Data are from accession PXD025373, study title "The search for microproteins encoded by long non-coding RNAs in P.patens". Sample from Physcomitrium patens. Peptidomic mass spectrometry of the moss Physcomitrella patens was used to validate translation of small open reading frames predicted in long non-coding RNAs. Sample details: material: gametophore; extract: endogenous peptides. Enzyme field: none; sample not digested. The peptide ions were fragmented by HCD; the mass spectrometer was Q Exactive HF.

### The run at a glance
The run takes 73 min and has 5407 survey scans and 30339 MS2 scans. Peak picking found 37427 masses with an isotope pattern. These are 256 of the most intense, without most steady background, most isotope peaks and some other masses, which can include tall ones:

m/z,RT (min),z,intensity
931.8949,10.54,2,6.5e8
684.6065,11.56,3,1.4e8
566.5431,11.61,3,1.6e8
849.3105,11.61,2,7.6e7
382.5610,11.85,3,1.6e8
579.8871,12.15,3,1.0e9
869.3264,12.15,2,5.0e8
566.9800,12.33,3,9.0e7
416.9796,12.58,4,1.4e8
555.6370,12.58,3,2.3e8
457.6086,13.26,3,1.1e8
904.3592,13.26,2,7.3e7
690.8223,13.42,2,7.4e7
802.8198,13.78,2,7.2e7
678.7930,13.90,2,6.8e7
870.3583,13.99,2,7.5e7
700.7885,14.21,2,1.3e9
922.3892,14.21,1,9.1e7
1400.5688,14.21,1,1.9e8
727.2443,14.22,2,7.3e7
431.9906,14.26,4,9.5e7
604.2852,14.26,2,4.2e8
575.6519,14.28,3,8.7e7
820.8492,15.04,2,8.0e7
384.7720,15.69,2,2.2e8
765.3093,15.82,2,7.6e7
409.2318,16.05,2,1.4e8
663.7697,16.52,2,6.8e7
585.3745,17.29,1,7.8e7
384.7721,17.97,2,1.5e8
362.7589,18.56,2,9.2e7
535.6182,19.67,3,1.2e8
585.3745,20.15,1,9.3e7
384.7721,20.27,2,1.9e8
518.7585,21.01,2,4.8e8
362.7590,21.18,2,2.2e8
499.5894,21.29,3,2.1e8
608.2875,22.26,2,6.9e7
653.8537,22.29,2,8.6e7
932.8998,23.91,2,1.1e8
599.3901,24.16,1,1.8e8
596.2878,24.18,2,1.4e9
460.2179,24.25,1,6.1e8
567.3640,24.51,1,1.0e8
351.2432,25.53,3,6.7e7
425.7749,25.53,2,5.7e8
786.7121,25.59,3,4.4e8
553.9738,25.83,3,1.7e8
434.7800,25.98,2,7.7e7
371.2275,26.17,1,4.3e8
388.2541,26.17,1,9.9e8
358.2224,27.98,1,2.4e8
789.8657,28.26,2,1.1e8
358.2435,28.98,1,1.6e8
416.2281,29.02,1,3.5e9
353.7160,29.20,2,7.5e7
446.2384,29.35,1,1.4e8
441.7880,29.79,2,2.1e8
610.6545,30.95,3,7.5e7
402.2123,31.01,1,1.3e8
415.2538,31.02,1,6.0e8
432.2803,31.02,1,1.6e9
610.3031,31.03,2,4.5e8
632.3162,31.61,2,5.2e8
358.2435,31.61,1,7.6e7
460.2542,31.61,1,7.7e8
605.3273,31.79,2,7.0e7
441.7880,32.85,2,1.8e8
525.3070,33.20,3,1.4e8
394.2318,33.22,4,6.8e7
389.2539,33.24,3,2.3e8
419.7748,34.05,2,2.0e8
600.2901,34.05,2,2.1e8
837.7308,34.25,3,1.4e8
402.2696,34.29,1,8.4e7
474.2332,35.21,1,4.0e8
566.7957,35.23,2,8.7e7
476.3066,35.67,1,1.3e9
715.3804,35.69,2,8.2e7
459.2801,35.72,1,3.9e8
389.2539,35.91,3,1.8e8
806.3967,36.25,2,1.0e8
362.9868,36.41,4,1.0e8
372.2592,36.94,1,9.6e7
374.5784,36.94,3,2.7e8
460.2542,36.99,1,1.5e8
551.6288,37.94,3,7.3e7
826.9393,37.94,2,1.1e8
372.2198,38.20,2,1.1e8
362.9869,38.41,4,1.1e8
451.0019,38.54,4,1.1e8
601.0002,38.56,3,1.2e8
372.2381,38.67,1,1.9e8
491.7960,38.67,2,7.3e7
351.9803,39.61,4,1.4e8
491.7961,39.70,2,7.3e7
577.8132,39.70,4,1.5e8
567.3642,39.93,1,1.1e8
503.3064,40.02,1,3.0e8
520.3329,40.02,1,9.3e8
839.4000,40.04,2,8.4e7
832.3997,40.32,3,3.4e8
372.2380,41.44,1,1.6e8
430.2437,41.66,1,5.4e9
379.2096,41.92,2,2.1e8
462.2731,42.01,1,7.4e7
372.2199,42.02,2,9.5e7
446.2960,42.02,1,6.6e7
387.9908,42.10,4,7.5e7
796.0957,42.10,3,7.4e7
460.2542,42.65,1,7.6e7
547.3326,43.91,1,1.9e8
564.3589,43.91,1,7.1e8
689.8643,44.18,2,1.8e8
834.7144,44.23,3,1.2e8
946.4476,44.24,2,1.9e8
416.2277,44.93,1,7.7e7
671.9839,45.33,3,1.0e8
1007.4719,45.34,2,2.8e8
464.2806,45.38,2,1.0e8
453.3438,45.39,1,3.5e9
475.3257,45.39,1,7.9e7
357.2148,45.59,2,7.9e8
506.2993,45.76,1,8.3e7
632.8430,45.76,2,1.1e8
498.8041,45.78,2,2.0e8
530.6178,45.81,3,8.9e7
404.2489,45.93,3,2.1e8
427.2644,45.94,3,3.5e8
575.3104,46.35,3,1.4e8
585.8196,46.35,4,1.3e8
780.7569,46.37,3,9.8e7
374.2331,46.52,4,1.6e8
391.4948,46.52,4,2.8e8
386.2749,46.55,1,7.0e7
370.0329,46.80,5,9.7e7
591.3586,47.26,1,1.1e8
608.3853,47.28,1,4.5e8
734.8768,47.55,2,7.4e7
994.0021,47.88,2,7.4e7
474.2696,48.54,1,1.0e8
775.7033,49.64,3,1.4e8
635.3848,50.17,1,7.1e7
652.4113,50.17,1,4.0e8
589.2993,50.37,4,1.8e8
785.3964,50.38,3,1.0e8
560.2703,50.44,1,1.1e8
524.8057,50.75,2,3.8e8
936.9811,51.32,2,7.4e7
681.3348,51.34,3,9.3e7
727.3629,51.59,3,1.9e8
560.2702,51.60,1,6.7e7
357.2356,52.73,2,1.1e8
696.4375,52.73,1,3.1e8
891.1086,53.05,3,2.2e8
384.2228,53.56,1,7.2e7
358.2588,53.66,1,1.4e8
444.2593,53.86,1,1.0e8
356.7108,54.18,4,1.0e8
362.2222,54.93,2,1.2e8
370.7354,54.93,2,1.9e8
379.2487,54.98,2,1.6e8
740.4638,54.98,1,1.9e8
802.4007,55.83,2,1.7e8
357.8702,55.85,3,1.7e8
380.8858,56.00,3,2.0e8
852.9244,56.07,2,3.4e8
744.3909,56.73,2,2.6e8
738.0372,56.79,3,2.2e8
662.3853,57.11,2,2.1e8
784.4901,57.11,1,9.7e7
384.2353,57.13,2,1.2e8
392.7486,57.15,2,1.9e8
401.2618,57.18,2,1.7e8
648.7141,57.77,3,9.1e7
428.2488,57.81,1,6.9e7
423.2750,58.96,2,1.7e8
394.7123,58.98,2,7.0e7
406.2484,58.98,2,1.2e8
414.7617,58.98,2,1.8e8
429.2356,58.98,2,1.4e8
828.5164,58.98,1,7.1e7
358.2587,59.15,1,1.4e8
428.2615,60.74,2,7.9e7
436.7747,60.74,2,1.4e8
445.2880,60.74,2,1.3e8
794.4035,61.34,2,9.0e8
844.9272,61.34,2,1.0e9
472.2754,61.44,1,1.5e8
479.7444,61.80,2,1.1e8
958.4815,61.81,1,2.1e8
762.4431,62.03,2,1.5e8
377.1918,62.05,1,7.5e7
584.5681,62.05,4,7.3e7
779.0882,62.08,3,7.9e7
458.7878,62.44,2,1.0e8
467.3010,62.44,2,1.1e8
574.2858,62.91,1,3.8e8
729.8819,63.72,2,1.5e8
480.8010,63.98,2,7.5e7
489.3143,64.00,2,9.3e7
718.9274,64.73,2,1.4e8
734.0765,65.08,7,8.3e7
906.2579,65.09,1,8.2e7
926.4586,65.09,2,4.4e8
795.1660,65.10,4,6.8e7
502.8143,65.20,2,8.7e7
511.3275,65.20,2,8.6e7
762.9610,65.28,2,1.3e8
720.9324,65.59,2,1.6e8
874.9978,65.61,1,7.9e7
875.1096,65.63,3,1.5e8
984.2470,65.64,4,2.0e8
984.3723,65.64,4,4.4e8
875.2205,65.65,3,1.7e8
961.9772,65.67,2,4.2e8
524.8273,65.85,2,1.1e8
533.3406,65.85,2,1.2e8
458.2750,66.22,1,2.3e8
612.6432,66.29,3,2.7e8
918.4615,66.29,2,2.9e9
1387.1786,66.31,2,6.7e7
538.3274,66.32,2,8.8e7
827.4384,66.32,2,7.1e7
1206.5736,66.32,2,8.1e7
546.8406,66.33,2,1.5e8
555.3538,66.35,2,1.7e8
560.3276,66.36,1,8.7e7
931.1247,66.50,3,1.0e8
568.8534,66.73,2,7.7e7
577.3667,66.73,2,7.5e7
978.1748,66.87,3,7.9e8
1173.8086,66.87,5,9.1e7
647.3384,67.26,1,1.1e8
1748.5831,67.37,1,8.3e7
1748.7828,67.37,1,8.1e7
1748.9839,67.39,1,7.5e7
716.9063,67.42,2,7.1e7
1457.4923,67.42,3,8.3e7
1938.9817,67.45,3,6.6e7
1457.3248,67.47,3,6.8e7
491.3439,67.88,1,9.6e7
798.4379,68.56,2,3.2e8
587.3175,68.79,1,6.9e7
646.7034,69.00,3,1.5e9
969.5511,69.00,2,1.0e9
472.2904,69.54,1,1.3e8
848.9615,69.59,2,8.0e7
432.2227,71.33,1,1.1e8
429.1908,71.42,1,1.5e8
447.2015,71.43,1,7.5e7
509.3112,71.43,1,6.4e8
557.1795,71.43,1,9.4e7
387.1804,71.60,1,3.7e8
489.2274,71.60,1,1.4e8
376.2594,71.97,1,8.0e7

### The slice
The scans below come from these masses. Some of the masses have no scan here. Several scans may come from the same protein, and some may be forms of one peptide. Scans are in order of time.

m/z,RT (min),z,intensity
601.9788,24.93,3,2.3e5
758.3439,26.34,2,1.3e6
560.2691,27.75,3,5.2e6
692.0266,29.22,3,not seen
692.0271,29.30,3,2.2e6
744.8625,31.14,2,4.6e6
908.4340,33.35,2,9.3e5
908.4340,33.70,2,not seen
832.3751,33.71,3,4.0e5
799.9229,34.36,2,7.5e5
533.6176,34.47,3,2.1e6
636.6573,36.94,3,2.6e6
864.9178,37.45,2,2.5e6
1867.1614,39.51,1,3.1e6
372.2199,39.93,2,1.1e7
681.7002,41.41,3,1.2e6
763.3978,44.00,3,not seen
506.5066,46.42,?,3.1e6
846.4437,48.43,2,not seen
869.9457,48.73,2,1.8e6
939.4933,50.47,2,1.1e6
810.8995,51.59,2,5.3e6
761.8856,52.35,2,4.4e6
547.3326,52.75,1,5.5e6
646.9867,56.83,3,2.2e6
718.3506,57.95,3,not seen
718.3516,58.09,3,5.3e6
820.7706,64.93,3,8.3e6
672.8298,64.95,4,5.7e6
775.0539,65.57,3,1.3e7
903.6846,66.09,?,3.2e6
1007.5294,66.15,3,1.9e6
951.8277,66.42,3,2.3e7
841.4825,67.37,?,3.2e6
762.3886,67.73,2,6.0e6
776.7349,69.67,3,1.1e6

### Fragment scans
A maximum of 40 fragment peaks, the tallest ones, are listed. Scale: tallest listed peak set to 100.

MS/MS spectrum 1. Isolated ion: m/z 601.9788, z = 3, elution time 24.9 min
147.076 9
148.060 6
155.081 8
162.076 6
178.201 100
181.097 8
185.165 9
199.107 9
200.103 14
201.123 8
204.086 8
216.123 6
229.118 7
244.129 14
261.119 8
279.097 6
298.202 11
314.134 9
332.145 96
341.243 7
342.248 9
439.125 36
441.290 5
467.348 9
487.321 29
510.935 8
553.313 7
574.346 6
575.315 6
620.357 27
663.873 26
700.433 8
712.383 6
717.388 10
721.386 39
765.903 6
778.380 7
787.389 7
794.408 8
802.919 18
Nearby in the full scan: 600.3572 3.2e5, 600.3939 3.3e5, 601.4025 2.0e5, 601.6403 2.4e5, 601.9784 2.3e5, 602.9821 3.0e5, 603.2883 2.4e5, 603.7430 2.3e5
Suggested sequence: AGAYDSPSQNISIKKPQ
Probability correct: 90%
Runners-up: n/a
Fragment annotation:
721.386  y13²⁺
620.357  y11²⁺
663.873  y12²⁺
802.919  y14²⁺
200.103  b3
244.129  y2
147.076  y1
794.408  y14-NH3²⁺
700.433  y6
712.383  y13-H2O²⁺

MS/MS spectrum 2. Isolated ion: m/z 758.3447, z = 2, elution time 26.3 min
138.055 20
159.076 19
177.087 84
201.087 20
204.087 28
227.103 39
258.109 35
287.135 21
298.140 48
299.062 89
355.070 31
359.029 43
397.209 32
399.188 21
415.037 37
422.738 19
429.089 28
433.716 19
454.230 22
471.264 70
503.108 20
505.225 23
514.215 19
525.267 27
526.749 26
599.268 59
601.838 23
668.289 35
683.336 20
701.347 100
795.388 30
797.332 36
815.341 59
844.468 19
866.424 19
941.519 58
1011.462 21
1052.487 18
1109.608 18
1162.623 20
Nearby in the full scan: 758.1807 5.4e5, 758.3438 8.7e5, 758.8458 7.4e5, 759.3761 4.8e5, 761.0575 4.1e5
Suggested sequence: DTPEATAEPVAEGASA
Probability correct: 90%
Runners-up: n/a
Fragment annotation:
701.347  y8
177.087  y2
599.268  PEATAE internal
815.341  b8
298.140  PEA internal
797.332  b8-H2O
258.109  AEG internal
668.289  b7-H2O
525.267  PVAEGA internal
505.225  y6
454.230  PVAEG internal
287.135  y4-H2O
1011.462  b10
399.188  TPEA internal
683.336  y8-H2O
514.215  b5
159.076  y2-H2O
Probably co-isolated: KDPPPPPPPAPAPAPPPPRPPPS (3+, m/z 757.75): y4 397.209, y8 844.468, y9 941.519, y11 1109.608, b12 1162.623

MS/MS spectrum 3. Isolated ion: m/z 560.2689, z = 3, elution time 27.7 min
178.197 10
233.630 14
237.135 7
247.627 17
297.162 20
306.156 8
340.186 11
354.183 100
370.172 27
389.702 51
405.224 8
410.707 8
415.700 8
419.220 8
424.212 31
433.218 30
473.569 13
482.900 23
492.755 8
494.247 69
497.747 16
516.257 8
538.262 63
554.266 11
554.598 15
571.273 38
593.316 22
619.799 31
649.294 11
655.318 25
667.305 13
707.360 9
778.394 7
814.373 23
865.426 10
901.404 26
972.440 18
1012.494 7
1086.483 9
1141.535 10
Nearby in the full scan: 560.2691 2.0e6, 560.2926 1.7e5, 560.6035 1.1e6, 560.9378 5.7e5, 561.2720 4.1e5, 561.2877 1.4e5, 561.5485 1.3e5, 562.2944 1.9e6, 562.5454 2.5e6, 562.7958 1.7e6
Suggested sequence: [Acetyl]-SRAHVNASFEPAHVD
Probability correct: 99%
Runners-up: n/a
Fragment annotation:
354.183  b6²⁺
494.247  b4
538.262  y5
389.702  b7²⁺
571.273  b10²⁺
619.799  b11²⁺
424.212  b8-H2O²⁺
433.218  b8²⁺
370.172  y3
901.404  y8
655.318  b12²⁺
814.373  y7
593.316  b5
297.162  b5²⁺
972.440  y9
247.627  b4²⁺
497.747  b9-H2O²⁺
554.598  p-NH3³⁺
667.305  y6
649.294  y6-H2O
554.266  p-H2O³⁺
1141.535  b10
865.426  b8
1086.483  y10
707.360  b6
405.224  PAHV internal
306.156  PAH internal
778.394  b7
237.135  HV internal
1012.494  b9

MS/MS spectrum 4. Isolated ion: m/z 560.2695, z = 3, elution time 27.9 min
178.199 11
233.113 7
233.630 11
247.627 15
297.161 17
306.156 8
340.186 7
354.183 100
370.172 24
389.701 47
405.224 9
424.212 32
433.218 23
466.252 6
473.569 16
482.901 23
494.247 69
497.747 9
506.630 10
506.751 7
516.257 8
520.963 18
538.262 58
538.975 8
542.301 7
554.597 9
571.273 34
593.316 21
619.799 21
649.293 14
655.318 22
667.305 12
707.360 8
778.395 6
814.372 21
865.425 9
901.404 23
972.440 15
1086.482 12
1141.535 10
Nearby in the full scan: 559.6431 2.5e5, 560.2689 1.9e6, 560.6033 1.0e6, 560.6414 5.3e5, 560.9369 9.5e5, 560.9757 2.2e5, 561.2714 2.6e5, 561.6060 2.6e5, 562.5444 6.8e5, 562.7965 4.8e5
The same precursor as scan 3 and at about the same time. The peaks in common include that scan's b12²⁺, y3, y5, y6, y7, y8, y9 and y10.
Suggested sequence: [Acetyl]-SRAHVNASFEPAHVD
Probability correct: 99%
Runners-up: n/a
Fragment annotation:
354.183  b6²⁺
494.247  b4
538.262  y5
389.701  b7²⁺
571.273  b10²⁺
424.212  b8-H2O²⁺
370.172  y3
901.404  y8
433.218  b8²⁺
655.318  b12²⁺
619.799  b11²⁺
593.316  b5
814.372  y7
297.161  b5²⁺
972.440  y9
247.627  b4²⁺
649.293  y6-H2O
667.305  y6
1086.482  y10
1141.535  b10
554.597  p-NH3³⁺
865.425  b8
497.747  b9-H2O²⁺
405.224  PAHV internal
306.156  PAH internal
707.360  b6
233.113  y2
506.751  b9²⁺
778.395  b7
466.252  a4

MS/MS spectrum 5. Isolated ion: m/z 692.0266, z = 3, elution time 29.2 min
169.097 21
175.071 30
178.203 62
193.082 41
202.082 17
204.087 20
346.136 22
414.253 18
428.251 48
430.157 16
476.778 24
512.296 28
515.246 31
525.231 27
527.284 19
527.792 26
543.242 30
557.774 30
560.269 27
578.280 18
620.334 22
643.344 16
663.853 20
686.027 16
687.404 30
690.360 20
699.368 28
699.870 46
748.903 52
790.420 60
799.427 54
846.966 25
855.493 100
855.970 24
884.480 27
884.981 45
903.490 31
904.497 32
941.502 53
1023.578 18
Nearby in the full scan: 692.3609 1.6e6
Suggested sequence: KSKIETPAPASESAVTLGNSS
Probability correct: 99%
Runners-up: n/a
Fragment annotation:
855.493  b8
790.420  b16-H2O²⁺
799.427  b16²⁺
941.502  b19²⁺
748.903  b15²⁺
428.251  b8²⁺
699.870  b14²⁺ M+1
884.981  b18²⁺ M+1
193.082  y2
543.242  PASESA internal
687.404  b6
175.071  y2-H2O
512.296  b10²⁺
699.368  b14²⁺
884.480  b18²⁺
560.269  y6-H2O
846.966  b17-H2O²⁺
476.778  b9²⁺
855.970  b17²⁺
620.334  b12²⁺
346.136  y4-H2O
169.097  PA internal
690.360  b14-H2O²⁺
663.853  b13²⁺
1023.578  b10
578.280  y6
202.082  NS internal
686.027  p-H2O³⁺

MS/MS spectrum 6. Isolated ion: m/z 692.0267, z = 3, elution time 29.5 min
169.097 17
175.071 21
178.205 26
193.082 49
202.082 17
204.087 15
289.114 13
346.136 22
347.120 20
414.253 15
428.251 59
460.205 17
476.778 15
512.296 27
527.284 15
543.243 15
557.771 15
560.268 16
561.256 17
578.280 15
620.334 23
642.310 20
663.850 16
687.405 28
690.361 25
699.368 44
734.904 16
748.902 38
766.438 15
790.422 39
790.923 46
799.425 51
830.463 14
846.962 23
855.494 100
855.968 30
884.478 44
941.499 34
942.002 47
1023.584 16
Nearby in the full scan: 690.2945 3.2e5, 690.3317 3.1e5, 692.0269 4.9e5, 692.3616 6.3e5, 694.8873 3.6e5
The same precursor as scan 5 and at about the same time. Recurring here: scan 5's b14²⁺, b15²⁺, b16²⁺, b17²⁺, b18²⁺, b19²⁺, y2 and y6.
Suggested sequence: KSKIETPAPASESAVTLGNSS
Probability correct: 99%
Runners-up: n/a
Fragment annotation:
855.494  b8
428.251  b8²⁺
799.425  b16²⁺
193.082  y2
942.002  b19²⁺ M+1
790.923  b16-H2O²⁺ M+1
699.368  b14²⁺
884.478  b18²⁺
790.422  b16-H2O²⁺
748.902  b15²⁺
941.499  b19²⁺
855.968  b17²⁺
687.405  b6
512.296  b10²⁺
690.361  b14-H2O²⁺
620.334  b12²⁺
846.962  b17-H2O²⁺
346.136  y4-H2O
175.071  y2-H2O
347.120  y4-NH3
561.256  y6-NH3
460.205  y5-NH3
169.097  PA internal
202.082  NS internal
1023.584  b10
663.850  b13²⁺
560.268  y6-H2O
476.778  b9²⁺
578.280  y6
543.243  PASESA internal
289.114  y3-H2O

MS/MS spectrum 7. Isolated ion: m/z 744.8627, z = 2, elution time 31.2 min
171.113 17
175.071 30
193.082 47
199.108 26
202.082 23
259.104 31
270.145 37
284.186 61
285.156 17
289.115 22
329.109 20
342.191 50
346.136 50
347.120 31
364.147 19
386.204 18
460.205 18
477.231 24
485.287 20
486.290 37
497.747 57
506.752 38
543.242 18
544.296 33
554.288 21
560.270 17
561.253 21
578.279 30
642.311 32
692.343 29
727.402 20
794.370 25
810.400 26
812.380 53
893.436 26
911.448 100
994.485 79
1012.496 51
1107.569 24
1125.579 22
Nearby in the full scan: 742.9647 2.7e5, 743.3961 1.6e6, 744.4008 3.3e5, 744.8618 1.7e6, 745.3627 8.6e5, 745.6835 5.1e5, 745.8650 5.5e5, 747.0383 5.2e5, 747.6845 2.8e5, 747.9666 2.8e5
Compared with scan 5, the neutral mass is about 585.35 Da lighter. Shared peaks include that scan's y2 and y6. Moved by the same mass: scan 5's b8 to 270.145 (b3 here).
Suggested sequence: TPAPASESAVTLGNSS
Probability correct: 90%
Runners-up: n/a
Fragment annotation:
911.448  b10
994.485  b11-H2O
812.380  b9
1012.496  b11
346.136  y4-H2O
193.082  y2
270.145  b3
347.120  y4-NH3
259.104  GNS internal
578.279  y6
175.071  y2-H2O
199.108  b2
893.436  b10-H2O
794.370  b9-H2O
477.231  y5
1107.569  b12-H2O
202.082  NS internal
1125.579  b12
289.115  y3-H2O
561.253  y6-NH3
364.147  y4
460.205  y5-NH3
543.242  PASESA internal
386.204  TLGN internal
560.270  y6-H2O
285.156  LGN internal
171.113  a2

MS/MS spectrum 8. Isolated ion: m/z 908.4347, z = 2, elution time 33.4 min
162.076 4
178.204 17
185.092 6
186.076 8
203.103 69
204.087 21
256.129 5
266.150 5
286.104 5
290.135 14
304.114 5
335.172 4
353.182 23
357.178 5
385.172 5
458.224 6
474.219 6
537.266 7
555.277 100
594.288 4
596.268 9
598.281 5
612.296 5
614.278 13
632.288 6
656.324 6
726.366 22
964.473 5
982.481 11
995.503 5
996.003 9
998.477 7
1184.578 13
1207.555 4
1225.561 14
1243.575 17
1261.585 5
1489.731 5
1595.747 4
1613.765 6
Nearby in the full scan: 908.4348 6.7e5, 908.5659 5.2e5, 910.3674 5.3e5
Suggested sequence: TDSVAGTPSSLGSTPPASPS
Probability correct: 90%
Runners-up: n/a
Fragment annotation:
555.277  y6
203.103  y2
353.182  PPAS internal
1243.575  b14-H2O
290.135  y3
614.278  b7-H2O
1184.578  y13
982.481  y11-H2O
998.477  b11-H2O
537.266  y6-H2O
1613.765  b18
632.288  b7
458.224  y5
185.092  y2-H2O
656.324  y7
474.219  b5
256.129  GTP internal
1261.585  b14
286.104  b3-H2O
266.150  PPA internal
385.172  b4-H2O
304.114  b3
1595.747  b18-H2O

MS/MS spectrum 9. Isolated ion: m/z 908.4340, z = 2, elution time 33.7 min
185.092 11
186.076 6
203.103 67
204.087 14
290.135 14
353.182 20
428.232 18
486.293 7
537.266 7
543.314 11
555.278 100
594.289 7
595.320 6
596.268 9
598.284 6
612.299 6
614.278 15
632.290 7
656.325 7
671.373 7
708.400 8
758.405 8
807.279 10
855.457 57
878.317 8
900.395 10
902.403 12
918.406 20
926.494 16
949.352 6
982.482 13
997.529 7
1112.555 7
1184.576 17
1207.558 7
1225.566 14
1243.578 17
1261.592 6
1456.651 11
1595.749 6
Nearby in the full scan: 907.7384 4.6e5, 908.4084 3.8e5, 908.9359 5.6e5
Same precursor as scan 8 and at about the same time. Shared peaks include that scan's b7, b14, y2, y3, y6, y7 and y13.
Suggested sequence: TDSVAGTPSSLGSTPPASPS
Probability correct: 90%
Runners-up: n/a
Fragment annotation:
555.278  y6
203.103  y2
353.182  PPAS internal
1243.578  b14-H2O
1184.576  y13
614.278  b7-H2O
290.135  y3
982.482  y11-H2O
185.092  y2-H2O
537.266  y6-H2O
656.325  y7
632.290  b7
1261.592  b14
1595.749  b18-H2O

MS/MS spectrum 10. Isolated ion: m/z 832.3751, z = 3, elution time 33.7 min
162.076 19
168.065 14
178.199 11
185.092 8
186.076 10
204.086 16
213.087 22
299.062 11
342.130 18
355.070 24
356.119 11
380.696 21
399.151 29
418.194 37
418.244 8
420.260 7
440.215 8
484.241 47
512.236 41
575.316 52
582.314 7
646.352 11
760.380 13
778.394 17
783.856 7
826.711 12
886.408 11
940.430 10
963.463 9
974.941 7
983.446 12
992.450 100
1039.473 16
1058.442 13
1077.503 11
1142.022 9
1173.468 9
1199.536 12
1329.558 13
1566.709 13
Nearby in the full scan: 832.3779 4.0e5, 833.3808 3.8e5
Suggested sequence: PDEGIPDQVSKGVDSTADHEPSQS
Probability correct: 90%
Runners-up: n/a
Fragment annotation:
992.450  y19²⁺
484.241  a5
512.236  b5
418.194  y4
399.151  b4
213.087  b2
342.130  b3
1039.473  b20²⁺
1058.442  y10
1329.558  y13
983.446  y19-H2O²⁺
1199.536  y23²⁺
826.711  p-NH3³⁺
886.408  y17²⁺
1077.503  y21²⁺
1142.022  y22²⁺
1173.468  y11
440.215  PDQV internal
185.092  a2
974.941  b19²⁺

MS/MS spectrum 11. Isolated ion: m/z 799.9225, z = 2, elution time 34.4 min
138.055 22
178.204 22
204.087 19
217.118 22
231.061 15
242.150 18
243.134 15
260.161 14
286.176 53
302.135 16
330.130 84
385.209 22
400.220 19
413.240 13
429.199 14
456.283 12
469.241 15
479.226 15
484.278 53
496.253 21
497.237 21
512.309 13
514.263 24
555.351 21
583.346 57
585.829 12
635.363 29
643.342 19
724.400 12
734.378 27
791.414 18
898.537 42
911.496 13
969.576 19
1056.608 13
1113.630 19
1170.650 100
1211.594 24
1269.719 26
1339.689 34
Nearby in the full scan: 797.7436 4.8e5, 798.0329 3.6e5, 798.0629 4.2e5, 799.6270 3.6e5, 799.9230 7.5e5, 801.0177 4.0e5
Suggested sequence: DDVVGGSAPDKGLKQL
Probability correct: 99%
Runners-up: n/a
Fragment annotation:
1170.650  y12
330.130  b3
898.537  y8
1339.689  b14
635.363  y13²⁺
734.378  b15²⁺
1269.719  y13
1211.594  b13
969.576  y9
1113.630  y11
242.150  y2-H2O
791.414  p-NH3²⁺
302.135  a3
231.061  b2
243.134  y2-NH3
260.161  y2
429.199  b4
1056.608  y10
585.829  y12²⁺

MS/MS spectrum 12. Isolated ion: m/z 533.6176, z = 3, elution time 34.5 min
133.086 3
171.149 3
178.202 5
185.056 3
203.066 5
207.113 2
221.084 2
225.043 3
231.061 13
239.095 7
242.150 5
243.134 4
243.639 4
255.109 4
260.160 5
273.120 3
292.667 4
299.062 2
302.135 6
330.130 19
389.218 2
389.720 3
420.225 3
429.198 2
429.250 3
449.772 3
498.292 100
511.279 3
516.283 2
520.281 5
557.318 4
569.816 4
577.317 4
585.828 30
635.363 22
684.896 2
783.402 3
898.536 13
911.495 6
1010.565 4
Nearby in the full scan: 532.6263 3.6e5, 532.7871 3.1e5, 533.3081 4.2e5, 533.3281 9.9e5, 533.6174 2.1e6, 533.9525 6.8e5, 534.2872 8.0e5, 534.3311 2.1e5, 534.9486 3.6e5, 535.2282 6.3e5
The same neutral mass as scan 11, in a different charge state and at about the same time. Recurring here: that scan's b2, b3, b4, y2, y8, y12²⁺ and y13²⁺.
Suggested sequence: DDVVGGSAPDKGLKQL
Probability correct: 90%
Runners-up: n/a
Fragment annotation:
585.828  y12²⁺
635.363  y13²⁺
330.130  b3
231.061  b2
898.536  y8
302.135  a3
242.150  y2-H2O
203.066  a2
260.160  y2
243.134  y2-NH3
577.317  y12-NH3²⁺
557.318  y11²⁺
449.772  y8²⁺
273.120  GGSA internal
684.896  y14²⁺
429.198  b4

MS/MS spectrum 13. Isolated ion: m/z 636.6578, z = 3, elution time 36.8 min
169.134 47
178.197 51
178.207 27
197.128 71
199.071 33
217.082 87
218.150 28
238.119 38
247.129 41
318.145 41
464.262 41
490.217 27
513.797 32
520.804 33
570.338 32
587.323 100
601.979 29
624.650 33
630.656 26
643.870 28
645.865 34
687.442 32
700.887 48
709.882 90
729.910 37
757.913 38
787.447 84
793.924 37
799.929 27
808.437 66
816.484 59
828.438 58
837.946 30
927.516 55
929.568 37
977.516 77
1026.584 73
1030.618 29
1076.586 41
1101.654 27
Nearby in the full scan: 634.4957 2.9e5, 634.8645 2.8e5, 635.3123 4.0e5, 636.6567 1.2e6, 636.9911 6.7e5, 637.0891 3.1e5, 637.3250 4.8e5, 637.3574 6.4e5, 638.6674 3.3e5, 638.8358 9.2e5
Suggested sequence: STFLDKSKIETPAPASES
Probability correct: 60%
Runners-up: n/a
Fragment annotation:
709.882  b13²⁺
217.082  y2-H2O
828.438  b16-H2O²⁺
700.887  b13-H2O²⁺
318.145  b3-H2O
793.924  b15²⁺
490.217  y5
630.656  p-H2O³⁺
Probably co-isolated: GSM[Oxidation]TNNGQATIEVELKKA (3+, m/z 636.32): y2 218.150, y6 687.442, y7 816.484, y8 929.568, y9 1030.618, y10 1101.654

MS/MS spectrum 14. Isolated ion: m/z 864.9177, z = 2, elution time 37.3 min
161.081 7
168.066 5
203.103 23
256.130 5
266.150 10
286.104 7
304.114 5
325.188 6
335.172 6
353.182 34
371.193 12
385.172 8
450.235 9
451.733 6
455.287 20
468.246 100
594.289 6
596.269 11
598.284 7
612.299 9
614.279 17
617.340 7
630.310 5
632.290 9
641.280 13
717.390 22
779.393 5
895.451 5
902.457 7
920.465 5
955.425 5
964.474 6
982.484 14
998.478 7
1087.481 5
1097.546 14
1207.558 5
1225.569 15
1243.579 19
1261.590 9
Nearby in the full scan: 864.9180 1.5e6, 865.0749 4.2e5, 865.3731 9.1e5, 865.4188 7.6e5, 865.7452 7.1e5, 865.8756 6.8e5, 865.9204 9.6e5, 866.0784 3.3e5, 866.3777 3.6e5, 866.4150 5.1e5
Against scan 9, the neutral mass is about 87.03 Da lighter. The peaks in common include scan 9's b7 and b14. Shifted by that mass: scan 9's y3 to 203.103 (y2 here), y6 to 468.246 (y5 here), y13 to 1097.546 (y12 here).
Suggested sequence: TDSVAGTPSSLGSTPPASP
Probability correct: 90%
Runners-up: n/a
Fragment annotation:
468.246  y5
353.182  y4-H2O
203.103  y2
1243.579  b14-H2O
614.279  b7-H2O
1097.546  y12
982.484  y11-H2O
371.193  y4
266.150  PPA internal
450.235  y5-H2O
632.290  b7
1261.590  b14
385.172  b4-H2O
286.104  b3-H2O
998.478  b11-H2O
256.130  y3-H2O
304.114  b3
895.451  y10-H2O

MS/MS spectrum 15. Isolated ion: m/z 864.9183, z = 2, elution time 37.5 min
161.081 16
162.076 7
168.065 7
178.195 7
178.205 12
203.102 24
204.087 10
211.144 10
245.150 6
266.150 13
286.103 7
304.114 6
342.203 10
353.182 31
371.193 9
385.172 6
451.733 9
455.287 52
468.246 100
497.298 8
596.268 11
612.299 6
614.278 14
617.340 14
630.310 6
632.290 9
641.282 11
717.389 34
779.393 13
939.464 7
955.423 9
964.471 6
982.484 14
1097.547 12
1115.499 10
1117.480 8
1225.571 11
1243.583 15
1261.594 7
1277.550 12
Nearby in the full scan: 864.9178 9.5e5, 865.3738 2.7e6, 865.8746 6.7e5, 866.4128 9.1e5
Same precursor as scan 14 and at about the same time. Recurring here: that scan's b3, b7, b14, y2, y4, y5 and y12.
Suggested sequence: TDSVAGTPSSLGSTPPASP
Probability correct: 90%
Runners-up: n/a
Fragment annotation:
468.246  y5
353.182  y4-H2O
203.102  y2
1243.583  b14-H2O
614.278  b7-H2O
982.484  y11-H2O
266.150  PPA internal
1097.547  y12
632.290  b7
371.193  y4
1261.594  b14
286.103  b3-H2O
304.114  b3
385.172  b4-H2O

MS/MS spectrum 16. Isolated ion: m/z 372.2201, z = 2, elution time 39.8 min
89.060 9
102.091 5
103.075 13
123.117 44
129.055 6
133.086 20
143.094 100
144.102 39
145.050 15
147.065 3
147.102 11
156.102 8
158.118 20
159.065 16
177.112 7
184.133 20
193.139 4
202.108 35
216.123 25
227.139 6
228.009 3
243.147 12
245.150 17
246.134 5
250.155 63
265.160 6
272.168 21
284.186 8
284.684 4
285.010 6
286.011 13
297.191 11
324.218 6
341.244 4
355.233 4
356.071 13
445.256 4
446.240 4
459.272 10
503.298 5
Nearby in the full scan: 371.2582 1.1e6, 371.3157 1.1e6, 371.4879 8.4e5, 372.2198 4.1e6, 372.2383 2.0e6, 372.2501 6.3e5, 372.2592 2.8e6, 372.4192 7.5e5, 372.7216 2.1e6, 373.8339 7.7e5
Suggested sequence: no confident match

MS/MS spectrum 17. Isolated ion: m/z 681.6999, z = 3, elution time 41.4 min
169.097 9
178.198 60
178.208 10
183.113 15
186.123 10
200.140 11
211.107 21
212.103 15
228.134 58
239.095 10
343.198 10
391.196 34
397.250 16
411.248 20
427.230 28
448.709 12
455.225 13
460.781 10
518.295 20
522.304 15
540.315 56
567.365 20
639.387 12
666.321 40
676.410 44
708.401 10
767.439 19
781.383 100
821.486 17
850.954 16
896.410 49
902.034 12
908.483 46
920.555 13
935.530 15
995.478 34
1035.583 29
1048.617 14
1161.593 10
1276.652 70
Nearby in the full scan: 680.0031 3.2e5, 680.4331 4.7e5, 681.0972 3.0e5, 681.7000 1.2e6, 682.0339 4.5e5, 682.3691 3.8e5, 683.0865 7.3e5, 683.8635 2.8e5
Suggested sequence: INPNSKIPAIVDPNGPDGKP
Probability correct: 90%
Runners-up: n/a
Fragment annotation:
781.383  y8
1276.652  y13
228.134  b2
540.315  PNSKI internal
896.410  y9
908.483  y18²⁺
666.321  y7-H2O
995.478  y10
391.196  y8²⁺
427.230  PNSK internal
211.107  b2-NH3
767.439  b7
850.954  y17-H2O²⁺
212.103  NP internal
935.530  b9
1048.617  b10
448.709  y9²⁺
200.140  a2
1161.593  y12-H2O
186.123  GK internal
169.097  PA internal

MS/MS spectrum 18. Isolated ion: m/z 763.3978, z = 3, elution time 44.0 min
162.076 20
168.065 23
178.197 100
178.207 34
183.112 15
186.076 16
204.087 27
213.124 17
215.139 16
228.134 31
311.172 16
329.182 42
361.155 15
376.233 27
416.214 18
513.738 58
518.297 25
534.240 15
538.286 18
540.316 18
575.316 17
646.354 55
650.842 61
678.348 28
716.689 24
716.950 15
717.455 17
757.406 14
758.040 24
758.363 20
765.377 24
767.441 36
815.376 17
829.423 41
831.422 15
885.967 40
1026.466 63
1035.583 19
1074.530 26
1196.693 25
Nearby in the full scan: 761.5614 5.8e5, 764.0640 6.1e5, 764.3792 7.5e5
Compared with scan 17, the neutral mass is about 245.09 Da heavier. The peaks in common include that scan's b2 and b7. Moved by the same mass, divided by the ion's charge: that scan's y8 to 1026.466 (y10 here), y8²⁺ to 513.738 (y10²⁺ here).
Suggested sequence: INPNSKIPAIVDPNGPDGKPMN
Probability correct: 90%
Runners-up: n/a
Fragment annotation:
1026.466  y10
513.738  y10²⁺
767.441  b7
228.134  b2
540.316  PNSKI internal
815.376  y8
361.155  y3

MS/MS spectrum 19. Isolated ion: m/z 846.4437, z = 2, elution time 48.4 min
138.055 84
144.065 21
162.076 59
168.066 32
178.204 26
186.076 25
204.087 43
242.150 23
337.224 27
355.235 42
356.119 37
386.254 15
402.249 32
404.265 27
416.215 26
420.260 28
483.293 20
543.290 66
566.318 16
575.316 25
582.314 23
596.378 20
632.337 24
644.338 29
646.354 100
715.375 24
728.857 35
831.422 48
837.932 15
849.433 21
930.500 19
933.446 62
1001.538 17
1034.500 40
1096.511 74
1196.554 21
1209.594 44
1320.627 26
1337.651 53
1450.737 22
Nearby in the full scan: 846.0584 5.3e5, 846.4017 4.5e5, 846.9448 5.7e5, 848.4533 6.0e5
Suggested sequence: [Acetyl]-AKIQLYSMATPNGQK
Probability correct: 98%
Runners-up: n/a
Fragment annotation:
1096.511  y10
543.290  y5
933.446  y9
1337.651  y12
1209.594  y11
355.235  b3
644.338  y6
337.224  b3-H2O
1320.627  y12-NH3
715.375  y7
242.150  b2
1450.737  y13
483.293  b4
596.378  b5
837.932  p-NH3²⁺

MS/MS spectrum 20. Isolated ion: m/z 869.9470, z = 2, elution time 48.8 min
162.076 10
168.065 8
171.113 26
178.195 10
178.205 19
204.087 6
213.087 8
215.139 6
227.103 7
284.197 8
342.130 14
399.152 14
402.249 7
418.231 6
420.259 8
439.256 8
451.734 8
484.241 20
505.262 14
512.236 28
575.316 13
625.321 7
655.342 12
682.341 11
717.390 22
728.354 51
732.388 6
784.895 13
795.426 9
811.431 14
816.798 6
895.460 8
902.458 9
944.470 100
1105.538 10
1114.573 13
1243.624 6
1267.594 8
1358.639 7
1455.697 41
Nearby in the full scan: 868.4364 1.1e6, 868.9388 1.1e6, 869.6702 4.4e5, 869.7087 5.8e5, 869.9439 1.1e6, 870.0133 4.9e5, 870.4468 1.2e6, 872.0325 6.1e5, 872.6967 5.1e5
Suggested sequence: VALPDEGIPDQVSKGVD
Probability correct: 99%
Runners-up: n/a
Fragment annotation:
944.470  y9
728.354  y14²⁺
1455.697  y14
512.236  PDEGI internal
171.113  b2
505.262  y5
342.130  PDE internal
399.152  PDEG internal
1114.573  y11
784.895  y15²⁺
655.342  PDQVSK internal
682.341  b7
795.426  b8
284.197  b3
213.087  PD internal
625.321  b6
1358.639  y13
1243.624  y12
418.231  y4
732.388  y7

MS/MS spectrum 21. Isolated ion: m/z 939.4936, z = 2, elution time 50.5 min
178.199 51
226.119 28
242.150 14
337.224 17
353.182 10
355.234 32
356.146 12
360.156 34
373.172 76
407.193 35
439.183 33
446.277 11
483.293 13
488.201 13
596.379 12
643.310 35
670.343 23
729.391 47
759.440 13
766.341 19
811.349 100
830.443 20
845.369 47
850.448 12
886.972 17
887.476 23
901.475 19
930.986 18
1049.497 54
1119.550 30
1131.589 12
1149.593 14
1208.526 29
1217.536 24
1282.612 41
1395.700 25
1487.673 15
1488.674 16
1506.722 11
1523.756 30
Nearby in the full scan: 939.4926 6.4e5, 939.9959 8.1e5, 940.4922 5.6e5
Relative to scan 19, the neutral mass is about 186.10 Da heavier. Shared peaks include that scan's b2, b3, b4 and b5. Shifted by that mass: scan 19's y5 to 729.391 (y7 here), y6 to 830.443 (y8 here), y7 to 901.475 (y9 here), y9 to 1119.550 (y11 here), y10 to 1282.612 (y12 here).
Suggested sequence: [Acetyl]-AKIQLYSMATPNGQKVS
Probability correct: 99%
Runners-up: n/a
Fragment annotation:
729.391  y7
1282.612  y12
355.234  b3
1523.756  y14
1119.550  y11
1395.700  y13
887.476  b16²⁺ M+1
830.443  y8
901.475  y9
930.986  p-NH3²⁺
886.972  b16²⁺
337.224  b3-H2O
242.150  b2
1149.593  b10
483.293  b4
759.440  b6
1131.589  b10-H2O
596.379  b5
1506.722  y14-NH3

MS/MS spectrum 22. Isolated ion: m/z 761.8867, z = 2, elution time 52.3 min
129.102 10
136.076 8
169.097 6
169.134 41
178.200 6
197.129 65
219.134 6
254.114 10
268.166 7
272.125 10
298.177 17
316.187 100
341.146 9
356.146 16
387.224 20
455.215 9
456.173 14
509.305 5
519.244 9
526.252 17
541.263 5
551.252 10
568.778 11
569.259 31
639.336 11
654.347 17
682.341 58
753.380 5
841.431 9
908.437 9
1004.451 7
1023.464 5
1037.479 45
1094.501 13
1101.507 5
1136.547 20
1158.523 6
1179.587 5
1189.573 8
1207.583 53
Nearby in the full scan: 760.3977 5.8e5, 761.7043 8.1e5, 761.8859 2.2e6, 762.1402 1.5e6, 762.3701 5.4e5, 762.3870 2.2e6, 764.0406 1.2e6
Suggested sequence: LPDQDIPEEVAPVT
Probability correct: 98%
Runners-up: n/a
Fragment annotation:
316.187  y3
197.129  PV internal
682.341  b6
1207.583  b11
1037.479  b9
169.134  PV-CO internal
569.259  b5
1136.547  b10
387.224  y4
654.347  a6
298.177  a3
526.252  PEEVA internal
356.146  PEE internal
456.173  PDQD internal
551.252  b5-H2O
908.437  b8
841.431  y8
341.146  PDQ internal
455.215  DIPE internal
1189.573  b11-H2O
268.166  VAP internal
219.134  y2
169.097  AP internal
1179.587  y11-H2O
753.380  p-NH3²⁺
541.263  a5

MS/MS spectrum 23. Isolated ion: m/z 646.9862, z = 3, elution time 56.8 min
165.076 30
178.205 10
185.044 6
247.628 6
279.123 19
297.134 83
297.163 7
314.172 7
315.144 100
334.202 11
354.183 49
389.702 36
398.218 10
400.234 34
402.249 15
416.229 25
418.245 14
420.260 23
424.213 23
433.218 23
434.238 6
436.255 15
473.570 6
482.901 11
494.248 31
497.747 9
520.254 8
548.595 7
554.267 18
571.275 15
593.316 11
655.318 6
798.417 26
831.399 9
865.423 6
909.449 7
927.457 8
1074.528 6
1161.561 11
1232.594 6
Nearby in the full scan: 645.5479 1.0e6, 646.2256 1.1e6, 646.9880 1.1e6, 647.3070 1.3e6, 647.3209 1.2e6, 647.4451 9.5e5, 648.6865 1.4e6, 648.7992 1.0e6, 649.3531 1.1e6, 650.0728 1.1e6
Against scan 4, the neutral mass is about 260.15 Da heavier. Shared peaks include scan 4's b5, b5²⁺, b6²⁺, b7²⁺, b8, b8²⁺, b10²⁺ and b12²⁺. Moved by the same mass: scan 4's y5 to 798.417 (y7 here), y6 to 927.457 (y8 here), y7 to 1074.528 (y9 here), y8 to 1161.561 (y10 here), y9 to 1232.594 (y11 here).
Suggested sequence: [Acetyl]-SRAHVNASFEPAHVDFL
Probability correct: 99%
Runners-up: n/a
Fragment annotation:
354.183  b6²⁺
389.702  b7²⁺
494.248  b4
798.417  y7
433.218  b8²⁺
424.213  b8-H2O²⁺
571.275  b10²⁺
593.316  b5
1161.561  y10
497.747  b9-H2O²⁺
520.254  PAHVD internal
927.457  y8
909.449  y8-H2O
297.163  b5²⁺
1232.594  y11
865.423  b8
1074.528  y9
655.318  b12²⁺
247.628  b4²⁺

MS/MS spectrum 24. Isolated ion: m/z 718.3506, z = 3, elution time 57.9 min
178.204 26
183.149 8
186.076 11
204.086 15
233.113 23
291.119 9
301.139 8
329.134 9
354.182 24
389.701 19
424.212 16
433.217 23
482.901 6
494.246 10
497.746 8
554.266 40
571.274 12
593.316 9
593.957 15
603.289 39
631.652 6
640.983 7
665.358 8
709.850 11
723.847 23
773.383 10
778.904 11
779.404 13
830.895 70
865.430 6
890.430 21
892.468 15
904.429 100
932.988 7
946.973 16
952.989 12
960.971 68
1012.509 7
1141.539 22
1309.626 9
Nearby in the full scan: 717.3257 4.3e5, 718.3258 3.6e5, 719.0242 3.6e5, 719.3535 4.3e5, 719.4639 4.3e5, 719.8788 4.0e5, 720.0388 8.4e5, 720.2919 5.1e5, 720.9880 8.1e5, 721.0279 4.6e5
Against scan 23, the neutral mass is about 214.09 Da heavier. The peaks in common include that scan's b4, b5, b6²⁺, b7²⁺, b8, b8²⁺ and b10²⁺.
Suggested sequence: [Acetyl]-SRAHVNASFEPAHVDFLVD
Probability correct: 85%
Runners-up: [Acetyl]-SRAHVNASEFPAHVDFLVD (10%)
The order of two neighbouring residues is in doubt.
Fragment annotation for the first candidate:
904.429  b16²⁺
830.895  b15²⁺
960.971  b17²⁺
354.182  b6²⁺
233.113  y2
723.847  b13²⁺
433.217  b8²⁺
1141.539  b10
389.701  b7²⁺
424.212  b8-H2O²⁺
571.274  b10²⁺
773.383  b14²⁺
494.246  b4
1309.626  b12
593.316  b5
497.746  b9-H2O²⁺
865.430  b8

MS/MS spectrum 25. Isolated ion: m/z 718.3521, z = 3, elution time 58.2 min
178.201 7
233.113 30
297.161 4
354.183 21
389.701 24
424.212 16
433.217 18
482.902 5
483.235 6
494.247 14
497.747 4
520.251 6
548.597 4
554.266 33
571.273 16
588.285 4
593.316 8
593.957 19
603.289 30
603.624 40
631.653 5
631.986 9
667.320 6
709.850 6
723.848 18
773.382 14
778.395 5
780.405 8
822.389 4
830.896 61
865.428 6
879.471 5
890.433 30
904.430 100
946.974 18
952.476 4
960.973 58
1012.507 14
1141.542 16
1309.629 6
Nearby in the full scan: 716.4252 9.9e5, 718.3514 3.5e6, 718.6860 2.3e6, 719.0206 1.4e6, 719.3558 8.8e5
The same precursor as scan 24 and at about the same time. The peaks in common include that scan's b10²⁺, b12, b13²⁺, b14²⁺, b15²⁺, b16²⁺, b17²⁺ and y2.
Suggested sequence: [Acetyl]-SRAHVNASFEPAHVDFLVD
Probability correct: 90%
Runners-up: [Acetyl]-SRAHVNASEFPAHVDFLVD (10%)
The order of two neighbouring residues is in doubt.
Fragment annotation for the first candidate:
904.430  b16²⁺
830.896  b15²⁺
960.973  b17²⁺
233.113  y2
389.701  b7²⁺
354.183  b6²⁺
723.848  b13²⁺
433.217  b8²⁺
1141.542  b10
424.212  b8-H2O²⁺
571.273  b10²⁺
773.382  b14²⁺
494.247  b4
593.316  b5
1309.629  b12
667.320  PAHVDF internal
865.428  b8
520.251  PAHVD internal
778.395  b7
822.389  b15-NH3²⁺
497.747  b9-H2O²⁺
297.161  b5²⁺

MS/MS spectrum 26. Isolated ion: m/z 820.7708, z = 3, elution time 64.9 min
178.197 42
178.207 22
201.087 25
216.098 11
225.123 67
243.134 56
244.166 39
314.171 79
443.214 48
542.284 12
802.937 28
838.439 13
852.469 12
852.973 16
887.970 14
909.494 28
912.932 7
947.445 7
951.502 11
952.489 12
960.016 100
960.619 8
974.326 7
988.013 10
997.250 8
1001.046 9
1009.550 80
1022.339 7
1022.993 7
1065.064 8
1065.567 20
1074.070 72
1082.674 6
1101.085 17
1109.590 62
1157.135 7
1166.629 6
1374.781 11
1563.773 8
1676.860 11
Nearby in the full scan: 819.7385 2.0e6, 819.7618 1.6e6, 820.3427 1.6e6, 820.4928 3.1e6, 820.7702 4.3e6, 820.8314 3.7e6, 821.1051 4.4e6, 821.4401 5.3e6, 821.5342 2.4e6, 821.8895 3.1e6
Suggested sequence: [Acetyl]-SIAEVTNVTEYEELARQKLPK
Probability correct: 99%
Runners-up: n/a
Fragment annotation:
960.016  y16²⁺
1009.550  y17²⁺
314.171  b3
1074.070  y18²⁺
225.123  b2-H2O
1109.590  y19²⁺
243.134  b2
443.214  b4
244.166  y2
909.494  y15²⁺
802.937  y13²⁺
201.087  AE internal
1065.567  y18-NH3²⁺
1101.085  y19-NH3²⁺
852.973  y14²⁺ M+1
838.439  b8-H2O
852.469  y14²⁺
542.284  b5
216.098  TN internal
1374.781  y11
951.502  y16-NH3²⁺
1001.046  y17-NH3²⁺
1065.064  y18-H2O²⁺
1157.135  y20-H2O²⁺
1082.674  y9

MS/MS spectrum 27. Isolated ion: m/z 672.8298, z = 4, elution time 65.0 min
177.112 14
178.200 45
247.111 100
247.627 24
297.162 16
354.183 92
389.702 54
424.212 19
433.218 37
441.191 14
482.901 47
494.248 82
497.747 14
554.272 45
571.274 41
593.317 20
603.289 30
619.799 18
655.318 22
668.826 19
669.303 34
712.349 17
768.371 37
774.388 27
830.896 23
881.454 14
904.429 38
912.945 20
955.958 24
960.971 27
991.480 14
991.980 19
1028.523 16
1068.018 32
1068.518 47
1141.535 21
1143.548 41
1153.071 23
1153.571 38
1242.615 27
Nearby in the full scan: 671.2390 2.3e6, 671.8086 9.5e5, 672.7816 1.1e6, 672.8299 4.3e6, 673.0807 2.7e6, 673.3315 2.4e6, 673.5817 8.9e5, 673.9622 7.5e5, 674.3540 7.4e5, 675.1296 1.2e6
Against scan 25, this peptide measures about 535.26 Da heavier. Shared peaks include that scan's b6²⁺, b7²⁺, b8²⁺, b10, b10²⁺, b15²⁺, b16²⁺ and b17²⁺. Moved by the same mass: that scan's y2 to 768.371 (y7 here).
Suggested sequence: [Acetyl]-SRAHVNASFEPAHVDFLVDLGHPM
Probability correct: 99%
Runners-up: n/a
Fragment annotation:
247.111  y2
354.183  b6²⁺
494.248  b4
389.702  b7²⁺
482.901  b13³⁺
1068.518  b19²⁺ M+1
554.272  y5
571.274  b10²⁺
1143.548  y10
904.429  b16²⁺
1153.571  b21²⁺ M+1
433.218  b8²⁺
768.371  y7
669.303  y6
1068.018  b19²⁺
603.289  b16³⁺
960.971  b17²⁺
774.388  y14²⁺
1242.615  y11
247.627  b4²⁺
955.958  y17²⁺
1153.071  b21²⁺
830.896  b15²⁺
655.318  b12²⁺
1141.535  b10
593.317  b5
424.212  b8-H2O²⁺
991.980  y18²⁺ M+1
619.799  b11²⁺
712.349  b19³⁺
297.162  b5²⁺
1028.523  y9
991.480  y18²⁺
881.454  y8
441.191  y4
497.747  b9-H2O²⁺

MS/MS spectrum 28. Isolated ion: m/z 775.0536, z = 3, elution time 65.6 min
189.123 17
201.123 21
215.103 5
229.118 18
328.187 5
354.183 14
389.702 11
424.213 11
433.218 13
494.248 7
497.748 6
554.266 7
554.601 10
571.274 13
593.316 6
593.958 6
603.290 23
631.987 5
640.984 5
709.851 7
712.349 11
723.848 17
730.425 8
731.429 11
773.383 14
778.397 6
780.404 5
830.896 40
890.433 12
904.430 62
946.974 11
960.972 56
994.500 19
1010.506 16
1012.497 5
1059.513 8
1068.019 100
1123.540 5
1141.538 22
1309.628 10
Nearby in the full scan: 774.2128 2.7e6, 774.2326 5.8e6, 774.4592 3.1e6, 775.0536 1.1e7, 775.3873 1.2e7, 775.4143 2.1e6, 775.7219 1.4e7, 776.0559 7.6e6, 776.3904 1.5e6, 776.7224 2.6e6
Relative to scan 25, this peptide measures about 170.10 Da heavier. Shared peaks include scan 25's b10, b10²⁺, b12, b13²⁺, b14²⁺, b15²⁺, b16²⁺ and b17²⁺.
Suggested sequence: [Acetyl]-SRAHVNASFEPAHVDFLVDLG
Probability correct: 99%
Runners-up: n/a
Fragment annotation:
1068.019  b19²⁺
904.430  b16²⁺
960.972  b17²⁺
830.896  b15²⁺
1141.538  b10
201.123  DL-CO internal
229.118  DL internal
723.848  b13²⁺
189.123  y2
1010.506  b18²⁺
773.383  b14²⁺
354.183  b6²⁺
571.274  b10²⁺
433.218  b8²⁺
389.702  b7²⁺
424.213  b8-H2O²⁺
1309.628  b12
1059.513  b19-NH3²⁺
494.248  b4
593.316  b5
497.748  b9-H2O²⁺
778.397  b7
1012.497  b9
215.103  VD internal
328.187  LVD internal

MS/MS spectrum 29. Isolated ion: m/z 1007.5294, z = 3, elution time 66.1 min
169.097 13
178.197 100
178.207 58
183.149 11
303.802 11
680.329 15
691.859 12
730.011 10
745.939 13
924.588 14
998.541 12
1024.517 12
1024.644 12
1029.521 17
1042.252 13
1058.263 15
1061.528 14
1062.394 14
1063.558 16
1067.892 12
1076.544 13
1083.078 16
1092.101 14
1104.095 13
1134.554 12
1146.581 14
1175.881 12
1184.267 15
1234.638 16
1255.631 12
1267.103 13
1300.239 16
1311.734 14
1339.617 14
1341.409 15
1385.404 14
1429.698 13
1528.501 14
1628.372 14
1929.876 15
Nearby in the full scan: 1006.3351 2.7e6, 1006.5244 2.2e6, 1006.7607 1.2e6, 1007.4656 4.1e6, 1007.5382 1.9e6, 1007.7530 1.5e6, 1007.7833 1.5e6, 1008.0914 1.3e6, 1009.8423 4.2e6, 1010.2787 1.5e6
Suggested sequence: no reliable match

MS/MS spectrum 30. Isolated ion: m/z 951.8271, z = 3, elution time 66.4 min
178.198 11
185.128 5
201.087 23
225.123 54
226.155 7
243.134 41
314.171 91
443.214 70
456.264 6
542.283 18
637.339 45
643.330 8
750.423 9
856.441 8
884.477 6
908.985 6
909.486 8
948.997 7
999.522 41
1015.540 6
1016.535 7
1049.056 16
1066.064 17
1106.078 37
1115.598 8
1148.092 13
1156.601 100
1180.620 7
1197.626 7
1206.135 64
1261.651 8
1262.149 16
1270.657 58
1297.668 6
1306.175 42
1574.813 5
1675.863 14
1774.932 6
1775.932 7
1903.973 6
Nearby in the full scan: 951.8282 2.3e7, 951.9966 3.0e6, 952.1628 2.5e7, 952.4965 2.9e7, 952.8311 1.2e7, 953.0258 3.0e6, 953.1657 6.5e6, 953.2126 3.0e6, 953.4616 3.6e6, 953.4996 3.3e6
Compared with scan 26, the neutral mass is about 393.17 Da heavier. The peaks in common include that scan's b2, b3, b4 and b5. Moved by the same mass, divided by the ion's charge: that scan's y2 to 637.339 (y5 here), y13²⁺ to 999.522 (y16²⁺ here), y14²⁺ to 1049.056 (y17²⁺ here), y15²⁺ to 1106.078 (y18²⁺ here), y16²⁺ to 1156.601 (y19²⁺ here).
Suggested sequence: [Acetyl]-SIAEVTNVTEYEELARQKLPKMVY
Probability correct: 90%
Runners-up: n/a
Fragment annotation:
1156.601  y19²⁺
314.171  b3
443.214  b4
1206.135  y20²⁺
1270.657  y21²⁺
225.123  b2-H2O
637.339  y5
1306.175  y22²⁺
243.134  b2
999.522  y16²⁺
1106.078  y18²⁺
201.087  AE internal
542.283  b5
1262.149  y21-NH3²⁺
1049.056  y17²⁺
1148.092  y19-NH3²⁺
750.423  y6
643.330  b6
856.441  b8
1261.651  y21-H2O²⁺
226.155  PK internal
948.997  y15²⁺
1197.626  y20-NH3²⁺
456.264  PKMV internal
1297.668  y22-NH3²⁺
884.477  y14²⁺
185.128  IA internal

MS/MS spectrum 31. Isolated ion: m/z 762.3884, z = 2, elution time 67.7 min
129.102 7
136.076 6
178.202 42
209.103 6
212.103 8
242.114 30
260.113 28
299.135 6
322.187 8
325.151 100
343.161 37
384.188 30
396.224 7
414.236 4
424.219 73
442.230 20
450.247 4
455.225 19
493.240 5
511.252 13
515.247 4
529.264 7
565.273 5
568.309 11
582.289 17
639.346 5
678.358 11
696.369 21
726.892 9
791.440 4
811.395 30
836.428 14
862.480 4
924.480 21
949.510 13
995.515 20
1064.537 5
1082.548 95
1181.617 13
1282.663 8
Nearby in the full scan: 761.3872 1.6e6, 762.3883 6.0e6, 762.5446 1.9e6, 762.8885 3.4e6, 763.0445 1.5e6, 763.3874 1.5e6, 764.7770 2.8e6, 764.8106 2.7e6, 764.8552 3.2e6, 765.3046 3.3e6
Suggested sequence: [Acetyl]-AQTVSAIDGAIAHLD
Probability correct: 99%
Runners-up: n/a
Fragment annotation:
325.151  b3-H2O
1082.548  y11
424.219  b4-H2O
343.161  b3
811.395  y8
384.188  y3
242.114  b2
924.480  y9
696.369  y7
442.230  b4
995.515  y10
455.225  y4
582.289  b6-H2O
1181.617  y12
511.252  b5-H2O
568.309  y5
678.358  y7-H2O
1282.663  y13
322.187  IAH internal
529.264  b5
209.103  AH internal
639.346  y6
1064.537  y11-H2O
414.236  a4

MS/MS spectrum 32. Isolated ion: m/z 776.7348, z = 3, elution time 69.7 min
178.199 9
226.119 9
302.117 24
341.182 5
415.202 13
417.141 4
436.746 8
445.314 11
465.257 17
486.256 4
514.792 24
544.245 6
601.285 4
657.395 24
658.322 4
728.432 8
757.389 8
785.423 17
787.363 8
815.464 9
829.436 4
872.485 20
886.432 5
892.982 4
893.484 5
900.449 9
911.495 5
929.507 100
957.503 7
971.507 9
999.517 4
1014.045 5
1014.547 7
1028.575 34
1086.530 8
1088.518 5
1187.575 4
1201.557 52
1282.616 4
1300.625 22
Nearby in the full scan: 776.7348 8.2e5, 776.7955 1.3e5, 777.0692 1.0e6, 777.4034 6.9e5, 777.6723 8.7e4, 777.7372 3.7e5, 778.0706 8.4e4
Suggested sequence: [Acetyl]-AGMLEKLWDDVVGGSAPDKGLK
Probability correct: 99%
Runners-up: n/a
Fragment annotation:
929.507  y10
1201.557  b10
1028.575  y11
657.395  y6
302.117  b3
514.792  y11²⁺
1300.625  b11
872.485  y9
785.423  b7
465.257  y10²⁺
415.202  b4
445.314  y4
815.464  y8
971.507  b8
728.432  y7
1086.530  b9
436.746  y9²⁺
957.503  y18²⁺
1014.547  y19²⁺ M+1
544.245  b5
893.484  y17²⁺ M+1
341.182  PDK internal
1014.045  y19²⁺
911.495  y10-H2O
892.982  y17²⁺
417.141  WDD internal
1282.616  b11-H2O
601.285  b10²⁺
486.256  b8²⁺

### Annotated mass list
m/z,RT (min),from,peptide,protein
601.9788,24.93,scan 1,AGAYDSPSQNISIKKPQ,Uncharacterized protein (A0A2K1JC63)
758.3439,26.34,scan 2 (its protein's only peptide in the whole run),DTPEATAEPVAEGASA,ERBB-3 BINDING PROTEIN 1 (A9SUB4) (rests on one peptide)
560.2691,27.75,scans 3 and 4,[Acetyl]-SRAHVNASFEPAHVD,Uncharacterized protein (A9T2Y3)
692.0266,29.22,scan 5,KSKIETPAPASESAVTLGNSS,Pentacotripeptide-repeat region of PRORP domain-containing protein (A0A7I4CLV0)
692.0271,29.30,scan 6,KSKIETPAPASESAVTLGNSS,Pentacotripeptide-repeat region of PRORP domain-containing protein (A0A7I4CLV0)
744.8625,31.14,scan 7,TPAPASESAVTLGNSS,Pentacotripeptide-repeat region of PRORP domain-containing protein (A0A7I4CLV0)
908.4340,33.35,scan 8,TDSVAGTPSSLGSTPPASPS,Uncharacterized protein (A0A2K1JC63)
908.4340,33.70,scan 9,TDSVAGTPSSLGSTPPASPS,Uncharacterized protein (A0A2K1JC63)
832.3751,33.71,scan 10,PDEGIPDQVSKGVDSTADHEPSQS,Uncharacterized protein (A0A2K1KTM5)
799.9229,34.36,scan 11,DDVVGGSAPDKGLKQL,Uncharacterized protein (A0A2K1JC63)
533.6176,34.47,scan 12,DDVVGGSAPDKGLKQL,Uncharacterized protein (A0A2K1JC63)
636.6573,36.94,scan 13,STFLDKSKIETPAPASES (uncertain),"Pentacotripeptide-repeat region of PRORP domain-containing protein (A0A7I4CLV0), if the peptide is right"
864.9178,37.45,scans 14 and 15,TDSVAGTPSSLGSTPPASP,Uncharacterized protein (A0A2K1JC63)
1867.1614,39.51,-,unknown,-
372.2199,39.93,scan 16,unknown,-
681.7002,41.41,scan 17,INPNSKIPAIVDPNGPDGKP,Ure2p1
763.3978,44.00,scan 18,INPNSKIPAIVDPNGPDGKPMN,Ure2p1
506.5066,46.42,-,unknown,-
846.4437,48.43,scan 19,[Acetyl]-AKIQLYSMATPNGQK,Ure2p1
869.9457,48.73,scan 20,VALPDEGIPDQVSKGVD,Uncharacterized protein (A0A2K1KTM5)
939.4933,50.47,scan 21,[Acetyl]-AKIQLYSMATPNGQKVS,Ure2p1
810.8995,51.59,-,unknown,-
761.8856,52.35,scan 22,LPDQDIPEEVAPVT,Uncharacterized protein (A0A2K1KTM5)
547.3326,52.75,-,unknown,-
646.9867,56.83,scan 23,[Acetyl]-SRAHVNASFEPAHVDFL,Uncharacterized protein (A9T2Y3)
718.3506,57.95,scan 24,[Acetyl]-SRAHVNASFEPAHVDFLVD,Uncharacterized protein (A9T2Y3)
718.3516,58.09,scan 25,[Acetyl]-SRAHVNASFEPAHVDFLVD,Uncharacterized protein (A9T2Y3)
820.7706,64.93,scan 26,[Acetyl]-SIAEVTNVTEYEELARQKLPK,(S)-2-hydroxy-acid oxidase (A9SRU3)
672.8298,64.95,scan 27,[Acetyl]-SRAHVNASFEPAHVDFLVDLGHPM,Uncharacterized protein (A9T2Y3)
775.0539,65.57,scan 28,[Acetyl]-SRAHVNASFEPAHVDFLVDLG,Uncharacterized protein (A9T2Y3)
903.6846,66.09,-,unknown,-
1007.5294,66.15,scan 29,unknown,-
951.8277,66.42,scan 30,[Acetyl]-SIAEVTNVTEYEELARQKLPKMVY,(S)-2-hydroxy-acid oxidase (A9SRU3)
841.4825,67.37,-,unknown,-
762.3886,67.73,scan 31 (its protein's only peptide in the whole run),[Acetyl]-AQTVSAIDGAIAHLD,tRNA-binding domain-containing protein (A9S3L0) (rests on one peptide)
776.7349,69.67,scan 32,[Acetyl]-AGMLEKLWDDVVGGSAPDKGLK,Uncharacterized protein (A0A2K1JC63)

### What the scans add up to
- Scans 1, 8, 9, 11, 12, 14, 15 and 32: 5 peptides of Uncharacterized protein (LOC112292757, A0A2K1JC63). These scans cover residues 2-25, 49-65 and 72-91 of its 150 residues.
- Scans 3, 4, 23, 24, 25, 27 and 28: 5 peptides of Uncharacterized protein (LOC112280612, A9T2Y3). These scans cover residues 2-25 of its 147 residues.
- Scans 5, 6 and 7: 2 peptides of Pentacotripeptide-repeat region of PRORP domain-containing protein (LOC112277049, A0A7I4CLV0). These scans cover residues 1108-1128 of its 1128 residues. Scan 13 may belong here too.
- Scans 10, 20 and 22: 3 peptides of Uncharacterized protein (PHYPA_004111, A0A2K1KTM5). These scans cover residues 194-207 and 347-373 of its 373 residues.
- Scans 17, 18, 19 and 21: 4 peptides of Ure2p class glutathione S-transferase (Ure2p1, A9TVV6). These scans cover residues 2-18 and 48-69 of its 217 residues.
- Scans 26 and 30: 2 peptides of (S)-2-hydroxy-acid oxidase (LOC112296042, A9SRU3). These scans cover residues 2-25 of its 368 residues.